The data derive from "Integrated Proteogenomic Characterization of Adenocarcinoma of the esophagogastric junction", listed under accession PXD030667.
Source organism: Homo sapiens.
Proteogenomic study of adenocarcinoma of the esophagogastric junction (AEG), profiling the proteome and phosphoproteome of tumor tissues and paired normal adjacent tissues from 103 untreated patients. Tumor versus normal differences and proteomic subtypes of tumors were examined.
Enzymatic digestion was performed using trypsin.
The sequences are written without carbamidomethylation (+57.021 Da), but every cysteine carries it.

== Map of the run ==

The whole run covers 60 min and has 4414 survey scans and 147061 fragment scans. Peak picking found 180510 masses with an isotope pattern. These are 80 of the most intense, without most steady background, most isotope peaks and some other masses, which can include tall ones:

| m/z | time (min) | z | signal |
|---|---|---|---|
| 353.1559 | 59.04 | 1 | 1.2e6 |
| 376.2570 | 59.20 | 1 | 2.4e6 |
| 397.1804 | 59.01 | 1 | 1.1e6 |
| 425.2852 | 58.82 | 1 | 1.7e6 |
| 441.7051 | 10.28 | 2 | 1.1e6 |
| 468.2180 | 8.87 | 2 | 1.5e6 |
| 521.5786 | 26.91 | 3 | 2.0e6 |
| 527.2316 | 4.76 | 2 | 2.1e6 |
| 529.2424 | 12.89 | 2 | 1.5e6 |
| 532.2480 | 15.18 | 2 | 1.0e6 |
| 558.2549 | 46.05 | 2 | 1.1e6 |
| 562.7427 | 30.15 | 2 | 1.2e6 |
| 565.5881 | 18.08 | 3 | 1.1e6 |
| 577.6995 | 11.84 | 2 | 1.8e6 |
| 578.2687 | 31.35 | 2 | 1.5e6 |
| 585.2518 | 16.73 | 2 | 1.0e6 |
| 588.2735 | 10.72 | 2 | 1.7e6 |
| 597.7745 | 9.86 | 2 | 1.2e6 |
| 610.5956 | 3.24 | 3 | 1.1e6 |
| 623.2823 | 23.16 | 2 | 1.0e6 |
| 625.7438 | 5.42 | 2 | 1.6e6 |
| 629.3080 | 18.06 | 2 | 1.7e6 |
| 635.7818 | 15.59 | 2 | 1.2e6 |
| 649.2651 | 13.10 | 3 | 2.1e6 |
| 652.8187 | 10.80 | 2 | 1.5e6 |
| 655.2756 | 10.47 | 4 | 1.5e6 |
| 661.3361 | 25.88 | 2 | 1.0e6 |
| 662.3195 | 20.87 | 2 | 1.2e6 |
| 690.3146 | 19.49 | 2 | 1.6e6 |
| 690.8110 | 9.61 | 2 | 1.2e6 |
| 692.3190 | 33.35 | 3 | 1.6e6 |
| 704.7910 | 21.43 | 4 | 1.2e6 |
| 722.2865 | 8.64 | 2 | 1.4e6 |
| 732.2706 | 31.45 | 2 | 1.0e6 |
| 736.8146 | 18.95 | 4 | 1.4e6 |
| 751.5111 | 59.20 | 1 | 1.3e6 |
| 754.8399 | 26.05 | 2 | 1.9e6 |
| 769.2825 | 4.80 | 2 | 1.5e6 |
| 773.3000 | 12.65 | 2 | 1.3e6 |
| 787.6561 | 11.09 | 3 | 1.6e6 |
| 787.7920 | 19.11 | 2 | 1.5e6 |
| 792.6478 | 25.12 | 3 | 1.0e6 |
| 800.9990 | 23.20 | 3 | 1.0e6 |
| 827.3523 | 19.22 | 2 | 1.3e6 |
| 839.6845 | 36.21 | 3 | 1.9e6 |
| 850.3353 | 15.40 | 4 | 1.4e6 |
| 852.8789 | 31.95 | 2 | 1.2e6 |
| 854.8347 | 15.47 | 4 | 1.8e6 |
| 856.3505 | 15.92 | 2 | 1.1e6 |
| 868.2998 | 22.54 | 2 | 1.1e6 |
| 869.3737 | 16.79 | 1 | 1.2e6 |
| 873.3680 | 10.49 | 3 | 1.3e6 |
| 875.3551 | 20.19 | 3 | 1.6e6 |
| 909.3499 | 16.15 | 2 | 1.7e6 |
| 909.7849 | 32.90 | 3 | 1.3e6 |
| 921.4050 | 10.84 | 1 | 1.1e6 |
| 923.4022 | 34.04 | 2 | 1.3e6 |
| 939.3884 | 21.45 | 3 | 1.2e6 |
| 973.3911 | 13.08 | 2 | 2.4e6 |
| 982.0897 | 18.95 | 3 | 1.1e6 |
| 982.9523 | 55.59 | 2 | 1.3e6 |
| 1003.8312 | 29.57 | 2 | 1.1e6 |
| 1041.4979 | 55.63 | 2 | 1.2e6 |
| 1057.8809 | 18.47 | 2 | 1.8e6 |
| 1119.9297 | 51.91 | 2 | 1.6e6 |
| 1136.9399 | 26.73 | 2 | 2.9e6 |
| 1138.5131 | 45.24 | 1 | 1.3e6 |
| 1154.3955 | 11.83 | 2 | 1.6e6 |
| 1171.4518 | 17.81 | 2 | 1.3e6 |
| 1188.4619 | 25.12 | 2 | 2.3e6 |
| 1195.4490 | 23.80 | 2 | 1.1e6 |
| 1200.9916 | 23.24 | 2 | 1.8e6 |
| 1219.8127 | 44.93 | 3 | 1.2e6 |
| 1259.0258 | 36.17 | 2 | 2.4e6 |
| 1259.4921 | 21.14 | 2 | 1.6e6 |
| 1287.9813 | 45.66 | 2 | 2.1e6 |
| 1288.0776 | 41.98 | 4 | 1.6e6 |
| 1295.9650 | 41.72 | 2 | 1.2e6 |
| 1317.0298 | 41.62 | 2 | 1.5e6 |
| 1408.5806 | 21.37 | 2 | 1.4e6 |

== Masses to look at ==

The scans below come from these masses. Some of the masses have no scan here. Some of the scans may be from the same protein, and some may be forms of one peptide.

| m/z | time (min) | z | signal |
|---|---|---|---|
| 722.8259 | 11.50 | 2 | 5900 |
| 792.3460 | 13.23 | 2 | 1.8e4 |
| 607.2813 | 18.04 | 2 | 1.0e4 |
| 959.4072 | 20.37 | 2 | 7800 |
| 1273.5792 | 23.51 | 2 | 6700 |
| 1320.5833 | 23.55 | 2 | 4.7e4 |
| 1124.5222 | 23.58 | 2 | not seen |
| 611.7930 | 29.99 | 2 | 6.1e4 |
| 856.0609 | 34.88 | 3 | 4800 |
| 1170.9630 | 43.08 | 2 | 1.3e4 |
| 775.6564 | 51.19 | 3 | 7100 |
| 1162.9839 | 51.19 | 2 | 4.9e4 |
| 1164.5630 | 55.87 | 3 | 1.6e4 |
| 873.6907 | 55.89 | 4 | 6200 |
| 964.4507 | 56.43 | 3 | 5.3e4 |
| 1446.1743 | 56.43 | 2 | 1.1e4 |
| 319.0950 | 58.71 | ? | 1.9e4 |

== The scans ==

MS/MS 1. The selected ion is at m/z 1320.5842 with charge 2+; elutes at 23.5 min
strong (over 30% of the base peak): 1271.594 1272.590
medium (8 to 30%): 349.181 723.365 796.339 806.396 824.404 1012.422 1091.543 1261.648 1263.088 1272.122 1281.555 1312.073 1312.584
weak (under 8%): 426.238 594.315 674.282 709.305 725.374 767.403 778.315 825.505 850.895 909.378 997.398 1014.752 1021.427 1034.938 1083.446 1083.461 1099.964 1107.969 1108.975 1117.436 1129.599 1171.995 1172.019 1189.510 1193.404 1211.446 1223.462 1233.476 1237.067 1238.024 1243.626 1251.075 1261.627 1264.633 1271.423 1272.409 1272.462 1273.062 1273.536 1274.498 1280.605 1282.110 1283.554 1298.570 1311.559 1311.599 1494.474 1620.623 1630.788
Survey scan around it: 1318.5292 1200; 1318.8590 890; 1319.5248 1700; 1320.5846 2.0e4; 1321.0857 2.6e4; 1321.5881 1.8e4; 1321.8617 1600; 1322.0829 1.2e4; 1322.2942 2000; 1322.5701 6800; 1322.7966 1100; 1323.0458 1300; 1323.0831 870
What it could be:
1. PAEKPAETPVATS(+79.97)PTATDSTSGDSSR, 0.80
2. PAEKPAETPVAT(+79.97)SPTATDSTSGDSSR, 0.05
Too few site-determining ions to place the modification firmly.
Source protein: UV excision repair protein RAD23 homolog B (RAD23B, P54727)
Fragment matches under the best match:
349.181 y3
426.238 b4
594.315 b6
709.305 y7
723.365 b7
796.339 y8
806.396 b8-H2O
824.404 b8
1012.422 y10
1083.461 y11
1107.969 y22 2+
1172.019 y23 2+
1261.648 b13-H3PO4
1271.594 precursor-H3PO4 2+
1281.555 y13
1311.599 precursor-H2O 2+
1312.073 precursor-NH3 2+
1312.584 precursor-NH3 2+ isotope
1620.623 y16

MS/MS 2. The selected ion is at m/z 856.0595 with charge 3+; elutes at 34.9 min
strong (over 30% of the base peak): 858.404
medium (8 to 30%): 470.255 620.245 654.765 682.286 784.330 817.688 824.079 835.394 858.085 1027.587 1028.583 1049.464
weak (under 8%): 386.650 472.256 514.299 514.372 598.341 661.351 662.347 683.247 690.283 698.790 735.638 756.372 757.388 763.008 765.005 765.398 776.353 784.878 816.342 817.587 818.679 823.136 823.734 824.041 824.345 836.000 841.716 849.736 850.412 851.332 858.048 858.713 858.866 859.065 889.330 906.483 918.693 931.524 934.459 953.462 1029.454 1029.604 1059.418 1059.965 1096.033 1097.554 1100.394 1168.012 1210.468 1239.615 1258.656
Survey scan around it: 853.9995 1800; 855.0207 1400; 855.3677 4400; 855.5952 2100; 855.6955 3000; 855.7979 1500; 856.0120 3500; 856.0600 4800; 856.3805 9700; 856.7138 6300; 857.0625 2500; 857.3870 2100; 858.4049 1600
What it could be:
1. RT(+79.97)PTM(+15.99)PQEEAAACPPHILPPEK, 0.65
2. RTPT(+79.97)M(+15.99)PQEEAAACPPHILPPEK, 0.25
Too few site-determining ions to place the modification firmly.
Source protein: Cyclin-dependent kinase 12 (CDK12, Q9NYV4)
Fragment matches under the best match:
470.255 y4
514.299 y9 2+
654.765 b11 2+
683.247 b5
690.283 b12 2+
765.398 y14 2+
1027.587 y9
1028.583 y9 isotope
1258.656 y11

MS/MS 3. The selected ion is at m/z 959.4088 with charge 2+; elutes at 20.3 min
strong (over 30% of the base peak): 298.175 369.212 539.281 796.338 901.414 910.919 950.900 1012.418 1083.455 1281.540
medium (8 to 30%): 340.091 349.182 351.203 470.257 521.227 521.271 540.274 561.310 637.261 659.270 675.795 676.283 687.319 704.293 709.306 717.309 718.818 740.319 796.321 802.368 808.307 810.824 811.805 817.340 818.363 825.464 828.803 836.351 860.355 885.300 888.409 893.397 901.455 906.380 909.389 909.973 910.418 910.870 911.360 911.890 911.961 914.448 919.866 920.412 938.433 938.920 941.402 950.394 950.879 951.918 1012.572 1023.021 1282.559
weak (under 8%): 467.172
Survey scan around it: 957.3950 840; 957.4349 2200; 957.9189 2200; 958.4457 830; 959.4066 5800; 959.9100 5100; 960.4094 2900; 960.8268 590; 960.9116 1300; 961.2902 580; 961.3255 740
What it could be:
1. TPVATS(+79.97)PTATDSTSGDSSR, 0.99
Source protein: UV excision repair protein RAD23 homolog B (RAD23B, P54727)
Fragment matches:
298.175 b3
340.091 int(ATS(+79.97))
349.182 y3
351.203 b4-H2O
369.212 b4
470.257 b5
521.227 y5
539.281 b6-H3PO4
637.261 b6
675.795 y14-H3PO4 2+
709.306 y7
796.338 y8
810.824 y16 2+
817.340 b8-H2O
860.355 y17 2+
906.380 b9
910.418 precursor-H3PO4 2+
910.919 precursor-H3PO4 2+ isotope
911.360 y9
950.394 precursor-H2O 2+
950.900 precursor-NH3 2+
1012.418 y10
1083.455 y11
1281.540 y13

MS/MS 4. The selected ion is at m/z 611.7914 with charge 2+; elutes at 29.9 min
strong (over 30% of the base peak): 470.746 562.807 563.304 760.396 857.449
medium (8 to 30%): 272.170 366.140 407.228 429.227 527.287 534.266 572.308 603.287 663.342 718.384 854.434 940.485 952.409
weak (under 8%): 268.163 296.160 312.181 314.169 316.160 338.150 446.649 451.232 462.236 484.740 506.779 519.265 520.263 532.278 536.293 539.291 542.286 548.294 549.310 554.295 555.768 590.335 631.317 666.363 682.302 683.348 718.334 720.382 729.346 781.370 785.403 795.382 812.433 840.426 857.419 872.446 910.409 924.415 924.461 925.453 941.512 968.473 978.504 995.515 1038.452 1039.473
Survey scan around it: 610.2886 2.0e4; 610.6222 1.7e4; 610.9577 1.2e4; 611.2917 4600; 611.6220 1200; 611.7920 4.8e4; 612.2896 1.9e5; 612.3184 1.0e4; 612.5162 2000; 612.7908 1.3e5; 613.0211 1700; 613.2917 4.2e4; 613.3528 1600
What it could be:
1. AIT(+79.97)PPQQPYK, 0.99
Source protein: Cyclin-dependent kinase 12 (CDK12, Q9NYV4)
Fragment matches:
268.163 b3-H3PO4
338.150 a3
366.140 b3
407.228 y3
429.227 y7 2+
470.746 y8-H3PO4 2+
527.287 y9-H3PO4 2+
562.807 precursor-H3PO4 2+
603.287 precursor-NH3 2+
663.342 y5
718.384 b7-H3PO4
760.396 y6
840.426 y7-NH3
857.449 y7
940.485 y8-H3PO4
978.504 b9-H3PO4
1038.452 y8

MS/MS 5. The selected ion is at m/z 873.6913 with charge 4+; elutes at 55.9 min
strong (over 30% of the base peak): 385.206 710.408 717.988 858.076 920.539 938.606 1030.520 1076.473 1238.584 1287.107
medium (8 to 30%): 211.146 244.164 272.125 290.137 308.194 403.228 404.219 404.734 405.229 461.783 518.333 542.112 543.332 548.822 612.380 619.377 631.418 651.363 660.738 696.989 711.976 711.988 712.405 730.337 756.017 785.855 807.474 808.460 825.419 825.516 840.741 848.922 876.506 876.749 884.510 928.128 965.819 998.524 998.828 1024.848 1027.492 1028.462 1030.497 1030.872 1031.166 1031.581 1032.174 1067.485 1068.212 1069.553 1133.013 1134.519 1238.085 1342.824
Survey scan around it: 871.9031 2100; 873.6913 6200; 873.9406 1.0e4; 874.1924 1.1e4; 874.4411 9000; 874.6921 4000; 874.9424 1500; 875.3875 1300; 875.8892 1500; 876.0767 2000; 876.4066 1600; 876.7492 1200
What it could be:
1. TSTLPPLPLPPLLPGDDDM(+15.99)DS(+79.97)PKETLPSKPVK, 0.75
2. TSTLPPLPLPPLLPGDDDM(+15.99)DSPKET(+79.97)LPSKPVK, 0.05
3. TSTLPPLPLPPLLPGDDDM(+15.99)DSPKETLPS(+79.97)KPVK, 0.05
Too few site-determining ions to place the modification firmly.
Source protein: Cyclin-dependent kinase 12 (CDK12, Q9NYV4)
Fragment matches under the best match:
272.125 b3-H2O
290.137 b3
308.194 int(LPP)
385.206 b4-H2O
518.333 int(PPLPL)
612.380 y11 2+
631.418 int(PLPPLL)
710.408 b7
717.988 y19 3+
807.474 b8
858.076 y23 3+
920.539 b9
928.128 y25 3+
965.819 y26 3+
1027.492 y19-H3PO4 2+
1030.520 y28 3+
1067.485 y19-H2O 2+
1068.212 y29 3+
1076.473 y19 2+
1133.013 y20 2+
1238.085 y22 2+
1238.584 b23-H2O 2+

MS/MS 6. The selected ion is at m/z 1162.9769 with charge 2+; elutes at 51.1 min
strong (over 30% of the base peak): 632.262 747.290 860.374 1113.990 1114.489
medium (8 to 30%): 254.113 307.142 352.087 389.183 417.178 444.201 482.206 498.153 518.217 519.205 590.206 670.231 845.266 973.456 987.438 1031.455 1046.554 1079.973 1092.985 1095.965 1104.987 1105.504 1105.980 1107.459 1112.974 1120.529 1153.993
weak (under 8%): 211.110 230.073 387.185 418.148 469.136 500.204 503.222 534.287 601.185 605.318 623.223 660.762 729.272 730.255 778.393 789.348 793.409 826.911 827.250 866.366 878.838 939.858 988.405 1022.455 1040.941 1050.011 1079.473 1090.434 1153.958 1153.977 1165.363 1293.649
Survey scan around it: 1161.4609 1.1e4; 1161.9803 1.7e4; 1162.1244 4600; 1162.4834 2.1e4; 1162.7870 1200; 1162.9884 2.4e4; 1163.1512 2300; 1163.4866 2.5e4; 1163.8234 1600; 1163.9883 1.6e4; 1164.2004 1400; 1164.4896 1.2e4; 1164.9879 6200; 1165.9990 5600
What it could be:
1. S(+79.97)PSYTNDSTATFIIDGMHCK, 0.85
2. SPS(+79.97)YTNDSTATFIIDGMHCK, 0.15
Too few site-determining ions to place the modification firmly.
Source protein: Copper-transporting ATPase 1 (ATP7A, Q04656)
Fragment matches under the best match:
254.113 b3-H3PO4
307.142 y2
352.087 b3
417.178 b4-H3PO4
444.201 y3
518.217 b5-H3PO4
632.262 y5
729.272 y6-H2O
747.290 y6
789.348 y14-H2O 2+
827.250 b7-H2O
845.266 b7
860.374 y7
973.456 y8
987.438 y17 2+
1040.941 b19-H3PO4 2+
1079.473 y19 2+
1107.459 b11-H3PO4
1113.990 precursor-H3PO4 2+
1114.489 precursor-H3PO4 2+ isotope
1120.529 y9
1153.977 precursor-H2O 2+

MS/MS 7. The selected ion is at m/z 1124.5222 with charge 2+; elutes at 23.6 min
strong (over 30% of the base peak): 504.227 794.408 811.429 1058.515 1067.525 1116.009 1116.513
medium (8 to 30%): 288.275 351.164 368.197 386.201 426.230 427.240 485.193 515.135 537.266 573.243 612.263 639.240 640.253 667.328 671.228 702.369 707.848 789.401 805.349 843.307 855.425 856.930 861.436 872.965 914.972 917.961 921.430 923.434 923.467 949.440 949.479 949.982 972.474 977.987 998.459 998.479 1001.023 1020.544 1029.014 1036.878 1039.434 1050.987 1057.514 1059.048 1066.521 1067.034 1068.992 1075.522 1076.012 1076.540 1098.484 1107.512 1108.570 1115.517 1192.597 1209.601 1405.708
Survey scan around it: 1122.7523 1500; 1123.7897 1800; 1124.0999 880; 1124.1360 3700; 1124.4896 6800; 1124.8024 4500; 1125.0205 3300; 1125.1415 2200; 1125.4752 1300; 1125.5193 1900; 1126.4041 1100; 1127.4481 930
What it could be:
1. QEKPAEKPAETPVATS(+79.97)PTATD, 0.80
Source protein: UV excision repair protein RAD23 homolog B (RAD23B, P54727), if the peptide is right
Fragment matches:
368.197 b3-H2O
386.201 b3
426.230 int(EKPA)
504.227 y5
537.266 b5-NH3
573.243 y6-H3PO4
671.228 y6
789.401 b15 2+
794.408 b7-NH3
811.429 b7
843.307 y8
921.430 b17 2+
998.479 b19-H2O 2+
1039.434 y10
1075.522 precursor-H3PO4 2+
1108.570 b10
1115.517 precursor-H2O 2+
1116.009 precursor-NH3 2+
1116.513 precursor-NH3 2+ isotope
1192.597 b11-NH3
1209.601 b11
1405.708 b13

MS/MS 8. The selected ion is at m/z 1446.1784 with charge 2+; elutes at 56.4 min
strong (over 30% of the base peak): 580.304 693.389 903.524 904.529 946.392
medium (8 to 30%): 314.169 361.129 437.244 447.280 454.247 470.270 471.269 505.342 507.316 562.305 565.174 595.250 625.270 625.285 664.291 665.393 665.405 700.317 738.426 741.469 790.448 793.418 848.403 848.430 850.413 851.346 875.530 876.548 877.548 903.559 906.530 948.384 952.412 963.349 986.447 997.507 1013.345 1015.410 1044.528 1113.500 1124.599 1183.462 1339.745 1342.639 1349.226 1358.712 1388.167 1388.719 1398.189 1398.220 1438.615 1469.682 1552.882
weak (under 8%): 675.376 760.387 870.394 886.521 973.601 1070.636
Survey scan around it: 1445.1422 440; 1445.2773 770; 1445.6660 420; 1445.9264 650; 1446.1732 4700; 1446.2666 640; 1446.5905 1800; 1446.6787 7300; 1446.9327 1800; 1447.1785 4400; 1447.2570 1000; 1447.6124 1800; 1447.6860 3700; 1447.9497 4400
What it could be:
1. HLLTDLPLPPELPGGDLS(+79.97)PPDS(+79.97)PEPK, 0.90
Source protein: Cyclin-dependent kinase 12 (CDK12, Q9NYV4)
Fragment matches:
447.280 b4-H2O
470.270 y4
562.305 b5-H2O
580.304 b5
665.393 a6
675.376 b6-H2O
693.389 b6
738.426 b14-H2O 2+
790.448 b7
848.403 y8-H3PO4
875.530 a8
903.524 b8
904.529 b8 isotope
946.392 y8
1015.410 y9-H3PO4
1339.745 b12

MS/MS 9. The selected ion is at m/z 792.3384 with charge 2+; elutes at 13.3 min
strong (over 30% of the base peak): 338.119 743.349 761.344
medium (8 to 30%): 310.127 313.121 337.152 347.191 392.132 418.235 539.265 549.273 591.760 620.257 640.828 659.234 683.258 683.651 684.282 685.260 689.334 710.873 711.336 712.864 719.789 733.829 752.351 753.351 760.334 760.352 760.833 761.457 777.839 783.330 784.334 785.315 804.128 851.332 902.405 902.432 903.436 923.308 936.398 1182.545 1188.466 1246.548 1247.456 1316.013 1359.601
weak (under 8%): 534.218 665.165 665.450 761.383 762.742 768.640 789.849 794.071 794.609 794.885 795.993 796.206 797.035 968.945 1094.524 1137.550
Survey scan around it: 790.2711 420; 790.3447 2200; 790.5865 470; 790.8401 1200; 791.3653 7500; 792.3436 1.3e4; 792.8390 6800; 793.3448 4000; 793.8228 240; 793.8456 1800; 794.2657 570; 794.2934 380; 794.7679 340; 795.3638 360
What it could be:
1. RT(+79.97)PTM(+15.99)PQEEAAEK, 0.85
Source protein: a variant or close relative of Cyclin-dependent kinase 12 (CDK12, Q9NYV4)
Fragment matches:
310.127 a2
338.119 b2
347.191 y3
418.235 y4
683.258 b5
743.349 precursor-H3PO4 2+
760.334 precursor-CH4SO 2+
760.833 precursor-CH4SO 2+ isotope
783.330 precursor-H2O 2+
1246.548 y11

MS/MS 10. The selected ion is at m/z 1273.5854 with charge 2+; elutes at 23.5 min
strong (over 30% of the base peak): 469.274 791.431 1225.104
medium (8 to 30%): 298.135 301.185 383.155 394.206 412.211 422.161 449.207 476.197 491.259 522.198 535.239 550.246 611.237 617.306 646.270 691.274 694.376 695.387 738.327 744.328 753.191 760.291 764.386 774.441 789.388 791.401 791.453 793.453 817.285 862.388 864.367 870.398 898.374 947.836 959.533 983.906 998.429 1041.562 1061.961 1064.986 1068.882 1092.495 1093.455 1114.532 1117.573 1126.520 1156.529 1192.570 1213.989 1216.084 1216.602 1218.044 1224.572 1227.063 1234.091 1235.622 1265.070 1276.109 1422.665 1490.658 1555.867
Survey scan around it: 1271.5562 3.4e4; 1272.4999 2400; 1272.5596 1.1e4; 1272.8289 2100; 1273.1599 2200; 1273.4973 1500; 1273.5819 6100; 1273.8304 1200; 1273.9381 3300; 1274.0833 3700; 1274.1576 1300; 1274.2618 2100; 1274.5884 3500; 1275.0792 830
What it could be:
1. ETTSGTSTEPVKNSS(+79.97)PAPPQPAPGK isolated at M+1, 0.55
2. ETTSGTSTEPVKNS(+79.97)SPAPPQPAPGK isolated at M+1, 0.10
3. ETTSGTSTEPVKN(+0.98)SS(+79.97)PAPPQPAPGK, 0.10
Source protein: Cyclin-dependent kinase 12 (CDK12, Q9NYV4), if the peptide is right
Fragment matches under the best match:
301.185 y3
394.206 int(APPQ)
469.274 y5
476.197 b5
491.259 int(PAPPQ)
646.270 b7-H2O
694.376 y7
791.431 y8
959.533 y10
1126.520 y11

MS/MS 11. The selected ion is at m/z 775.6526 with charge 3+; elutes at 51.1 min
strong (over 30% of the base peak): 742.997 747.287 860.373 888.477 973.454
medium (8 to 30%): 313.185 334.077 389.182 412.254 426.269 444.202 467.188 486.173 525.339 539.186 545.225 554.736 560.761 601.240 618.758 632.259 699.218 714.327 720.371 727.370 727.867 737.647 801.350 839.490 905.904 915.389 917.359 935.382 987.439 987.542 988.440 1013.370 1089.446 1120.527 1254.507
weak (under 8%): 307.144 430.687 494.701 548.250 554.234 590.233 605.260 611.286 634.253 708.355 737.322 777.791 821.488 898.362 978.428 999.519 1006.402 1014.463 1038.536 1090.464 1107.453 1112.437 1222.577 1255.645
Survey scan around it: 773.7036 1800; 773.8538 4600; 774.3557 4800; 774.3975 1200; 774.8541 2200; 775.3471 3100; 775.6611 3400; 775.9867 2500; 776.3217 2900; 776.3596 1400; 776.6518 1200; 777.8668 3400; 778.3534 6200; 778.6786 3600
Same neutral mass as scan 6, in a different charge state and at about the same time. The peaks in common include scan 6's y2, y3, y5, y6, y7, y8, y9 and y17 2+.
What it could be:
1. S(+79.97)PSYTNDSTATFIIDGMHCK, 0.85
2. SPS(+79.97)YTNDSTATFIIDGMHCK, 0.10
Too few site-determining ions to place the modification firmly.
Source protein: Copper-transporting ATPase 1 (ATP7A, Q04656)
Fragment matches under the best match:
307.144 y2
334.077 b3-H2O
430.687 y7 2+
444.202 y3
560.761 y9 2+
611.286 y10 2+
632.259 y5
742.997 precursor-H3PO4 3+
747.287 y6
860.373 y7
905.904 y16 2+
935.382 b9-H3PO4
973.454 y8
978.428 y17-H2O 2+
987.439 y17 2+
1006.402 b10-H3PO4
1107.453 b11-H3PO4
1120.527 y9
1254.507 b12-H3PO4

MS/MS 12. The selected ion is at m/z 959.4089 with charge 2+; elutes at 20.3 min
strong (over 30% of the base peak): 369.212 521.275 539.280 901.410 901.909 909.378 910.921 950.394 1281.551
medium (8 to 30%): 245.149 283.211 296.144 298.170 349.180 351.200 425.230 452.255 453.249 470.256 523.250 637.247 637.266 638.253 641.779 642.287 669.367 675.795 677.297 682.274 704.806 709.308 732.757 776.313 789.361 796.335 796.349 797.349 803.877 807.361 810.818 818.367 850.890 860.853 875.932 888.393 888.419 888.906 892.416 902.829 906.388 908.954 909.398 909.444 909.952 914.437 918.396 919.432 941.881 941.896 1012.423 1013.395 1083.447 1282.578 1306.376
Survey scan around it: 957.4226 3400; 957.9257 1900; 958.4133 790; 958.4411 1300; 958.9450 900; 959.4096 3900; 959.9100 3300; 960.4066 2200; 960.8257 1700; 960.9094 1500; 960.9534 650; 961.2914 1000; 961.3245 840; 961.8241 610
The same precursor as scan 3 and at about the same time. Shared peaks include that scan's b9, y3, y7, y8, y10, y11, y13 and y16 2+.
What it could be:
1. TPVATS(+79.97)PTATDSTSGDSSR, 0.98
Source protein: UV excision repair protein RAD23 homolog B (RAD23B, P54727)
Fragment matches:
298.170 b3
349.180 y3
351.200 b4-H2O
369.212 b4
452.255 b5-H2O
470.256 b5
539.280 b6-H3PO4
637.266 b6
675.795 y14-H3PO4 2+
709.308 y7
796.349 y8
810.818 y16 2+
888.393 b9-H2O
906.388 b9
950.394 precursor-H2O 2+
1012.423 y10
1083.447 y11
1281.551 y13

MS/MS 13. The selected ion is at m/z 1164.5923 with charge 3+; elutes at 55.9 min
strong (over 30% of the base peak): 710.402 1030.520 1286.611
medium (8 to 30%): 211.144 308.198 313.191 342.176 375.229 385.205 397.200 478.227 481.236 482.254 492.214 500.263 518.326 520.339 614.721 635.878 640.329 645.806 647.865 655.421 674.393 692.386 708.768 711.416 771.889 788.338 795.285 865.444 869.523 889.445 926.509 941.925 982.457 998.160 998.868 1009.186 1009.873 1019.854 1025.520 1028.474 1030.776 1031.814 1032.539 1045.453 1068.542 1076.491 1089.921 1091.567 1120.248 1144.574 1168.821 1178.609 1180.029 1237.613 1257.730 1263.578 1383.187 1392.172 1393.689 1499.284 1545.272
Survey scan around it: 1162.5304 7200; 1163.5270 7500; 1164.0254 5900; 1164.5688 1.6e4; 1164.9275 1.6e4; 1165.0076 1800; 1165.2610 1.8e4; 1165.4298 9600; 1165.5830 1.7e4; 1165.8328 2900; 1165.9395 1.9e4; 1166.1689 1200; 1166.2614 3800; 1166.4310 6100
What it could be:
1. TSTLPPLPLPPLLPGDDDM(+15.99)DS(+79.97)PKETLPSKPVK, 0.45
2. TSTLPPLPLPPLLPGDDDM(+15.99)DSPKET(+79.97)LPSKPVK, 0.10
Too few site-determining ions to place the modification firmly.
Source protein: Cyclin-dependent kinase 12 (CDK12, Q9NYV4), if the peptide is right
Fragment matches under the best match:
308.198 int(LPP)
385.205 b4-H2O
482.254 b5-H2O
500.263 b5
655.421 y6
692.386 b7-H2O
710.402 b7
941.925 y16 2+
1076.491 y19 2+
1237.613 y23-H3PO4 2+
1286.611 y23 2+
1383.187 y25-NH3 2+
1545.272 y28 2+

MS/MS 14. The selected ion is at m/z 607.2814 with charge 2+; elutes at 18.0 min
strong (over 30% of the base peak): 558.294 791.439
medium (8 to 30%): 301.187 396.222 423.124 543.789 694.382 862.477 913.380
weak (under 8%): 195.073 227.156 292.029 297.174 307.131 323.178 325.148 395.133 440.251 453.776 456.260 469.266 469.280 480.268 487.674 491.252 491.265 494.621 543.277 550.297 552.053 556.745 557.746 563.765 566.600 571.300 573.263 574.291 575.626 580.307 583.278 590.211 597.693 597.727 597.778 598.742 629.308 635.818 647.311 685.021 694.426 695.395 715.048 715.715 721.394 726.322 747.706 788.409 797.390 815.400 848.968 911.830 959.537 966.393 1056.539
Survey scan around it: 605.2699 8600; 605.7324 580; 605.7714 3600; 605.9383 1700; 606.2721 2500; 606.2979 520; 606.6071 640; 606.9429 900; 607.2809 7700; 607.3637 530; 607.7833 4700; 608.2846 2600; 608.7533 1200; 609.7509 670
What it could be:
1. SS(+79.97)PAPPQPAPGK, 0.90
2. S(+79.97)SPAPPQPAPGK, 0.10
Too few site-determining ions to place the modification firmly.
Source protein: Cyclin-dependent kinase 12 (CDK12, Q9NYV4)
Fragment matches under the best match:
301.187 y3
325.148 b4-H3PO4
395.133 a4
396.222 y8 2+
423.124 b4
469.280 y5
480.268 y10 2+
558.294 precursor-H3PO4 2+
563.765 y11 2+
580.307 y6-NH3
647.311 b7-H3PO4
694.382 y7
791.439 y8
815.400 b9-H3PO4
862.477 y9
913.380 b9
959.537 y10

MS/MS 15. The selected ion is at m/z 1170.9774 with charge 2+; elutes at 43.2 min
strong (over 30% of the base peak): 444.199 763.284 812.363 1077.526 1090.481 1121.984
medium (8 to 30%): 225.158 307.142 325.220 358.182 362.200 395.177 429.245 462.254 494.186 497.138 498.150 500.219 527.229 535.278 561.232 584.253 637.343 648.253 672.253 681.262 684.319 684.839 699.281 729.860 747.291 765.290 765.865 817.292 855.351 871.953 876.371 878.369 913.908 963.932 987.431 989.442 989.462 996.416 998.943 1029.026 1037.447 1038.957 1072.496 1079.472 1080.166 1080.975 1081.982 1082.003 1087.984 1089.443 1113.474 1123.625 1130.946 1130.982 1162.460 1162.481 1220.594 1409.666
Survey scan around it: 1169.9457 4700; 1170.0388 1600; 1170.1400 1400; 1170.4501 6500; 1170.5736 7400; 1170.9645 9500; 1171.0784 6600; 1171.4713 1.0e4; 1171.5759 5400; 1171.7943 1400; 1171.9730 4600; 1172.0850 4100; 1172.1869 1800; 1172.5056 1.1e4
Relative to scan 6, the neutral mass is about 16.00 Da heavier. Recurring here: scan 6's y2 and y3. Shifted by that mass: scan 6's y5 to 648.253, y6 to 763.284, y7 to 876.371, y8 to 989.462.
What it could be:
1. S(+79.97)PSYTNDSTATFIIDGM(+15.99)HCK, 0.98
Source protein: Copper-transporting ATPase 1 (ATP7A, Q04656)
Fragment matches:
307.142 y2
444.199 y3
494.186 int(YTND)
497.138 b4-H2O
648.253 y5
747.291 b7-H3PO4
763.284 y6
876.371 y7
913.908 y16 2+
989.462 y8
1038.957 y18 2+
1121.984 precursor-H3PO4 2+
1162.460 precursor-NH3 2+
1409.666 y12

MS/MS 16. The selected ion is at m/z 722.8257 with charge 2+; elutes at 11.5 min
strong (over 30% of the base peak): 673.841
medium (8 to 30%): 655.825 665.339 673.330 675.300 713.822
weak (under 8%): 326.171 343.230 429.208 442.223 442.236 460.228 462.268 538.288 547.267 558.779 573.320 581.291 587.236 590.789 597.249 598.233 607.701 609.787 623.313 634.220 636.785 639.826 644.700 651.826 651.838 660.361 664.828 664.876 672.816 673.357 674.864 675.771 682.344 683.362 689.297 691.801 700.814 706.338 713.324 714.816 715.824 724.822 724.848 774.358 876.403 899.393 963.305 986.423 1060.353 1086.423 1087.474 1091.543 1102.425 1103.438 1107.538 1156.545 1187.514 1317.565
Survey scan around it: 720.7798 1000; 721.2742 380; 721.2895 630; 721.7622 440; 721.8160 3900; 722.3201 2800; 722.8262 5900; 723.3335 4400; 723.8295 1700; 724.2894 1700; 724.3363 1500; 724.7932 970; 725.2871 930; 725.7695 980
What it could be:
1. KETTSGT(+79.97)STEPVK, 0.50
2. KETTSGTS(+79.97)TEPVK, 0.35
3. KETTS(+79.97)GTSTEPVK, 0.10
Too few site-determining ions to place the modification firmly.
Source protein: Cyclin-dependent kinase 12 (CDK12, Q9NYV4)
Fragment matches under the best match:
326.171 int(EPV)
343.230 y3
442.223 b4-H2O
547.267 b5
573.320 y5
609.787 y12-H3PO4 2+
660.361 y6
673.841 precursor-H3PO4 2+
713.822 precursor-H2O 2+
774.358 b8-H3PO4
1102.425 b10
1187.514 y11

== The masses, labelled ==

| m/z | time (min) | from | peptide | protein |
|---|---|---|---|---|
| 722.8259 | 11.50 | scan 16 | KETTSGT(+79.97)STEPVK (site uncertain) | CDK12 |
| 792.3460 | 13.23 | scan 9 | RT(+79.97)PTM(+15.99)PQEEAAEK | a variant or close relative of CDK12 |
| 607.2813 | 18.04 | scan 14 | SS(+79.97)PAPPQPAPGK (site uncertain) | CDK12 |
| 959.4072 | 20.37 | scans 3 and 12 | TPVATS(+79.97)PTATDSTSGDSSR | RAD23B |
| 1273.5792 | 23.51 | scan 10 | ETTSGTSTEPVKNSS(+79.97)PAPPQPAPGK isolated at M+1 (uncertain) | CDK12, if the peptide is right |
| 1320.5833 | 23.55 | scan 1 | PAEKPAETPVATS(+79.97)PTATDSTSGDSSR (site uncertain) | RAD23B |
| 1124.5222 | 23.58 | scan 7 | QEKPAEKPAETPVATS(+79.97)PTATD (uncertain) | RAD23B, if the peptide is right |
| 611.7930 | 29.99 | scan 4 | AIT(+79.97)PPQQPYK | CDK12 |
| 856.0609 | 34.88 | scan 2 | RT(+79.97)PTM(+15.99)PQEEAAACPPHILPPEK (site uncertain) | CDK12 |
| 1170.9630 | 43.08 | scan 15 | S(+79.97)PSYTNDSTATFIIDGM(+15.99)HCK | ATP7A |
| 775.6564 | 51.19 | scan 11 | S(+79.97)PSYTNDSTATFIIDGMHCK (site uncertain) | ATP7A |
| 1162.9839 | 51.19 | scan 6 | S(+79.97)PSYTNDSTATFIIDGMHCK (site uncertain) | ATP7A |
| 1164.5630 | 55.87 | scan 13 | TSTLPPLPLPPLLPGDDDM(+15.99)DS(+79.97)PKETLPSKPVK (only a guess) | CDK12, if the peptide is right |
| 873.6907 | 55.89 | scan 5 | TSTLPPLPLPPLLPGDDDM(+15.99)DS(+79.97)PKETLPSKPVK (site uncertain) | CDK12 |
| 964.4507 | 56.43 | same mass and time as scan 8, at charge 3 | HLLTDLPLPPELPGGDLS(+79.97)PPDS(+79.97)PEPK | CDK12 |
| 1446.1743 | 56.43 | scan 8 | HLLTDLPLPPELPGGDLS(+79.97)PPDS(+79.97)PEPK | CDK12 |
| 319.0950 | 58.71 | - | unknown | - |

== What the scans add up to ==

- Scans 1, 3 and 12: 2 peptides of UV excision repair protein RAD23 homolog B (RAD23B, P54727). These scans cover residues 148-173 of its 409 residues. Scan 7 may belong here too.
- Scans 2, 4, 5, 8, 9, 14 and 16: 7 peptides of Cyclin-dependent kinase 12 (CDK12, Q9NYV4) or of its close relatives. Scans 10 and 13 may belong here too.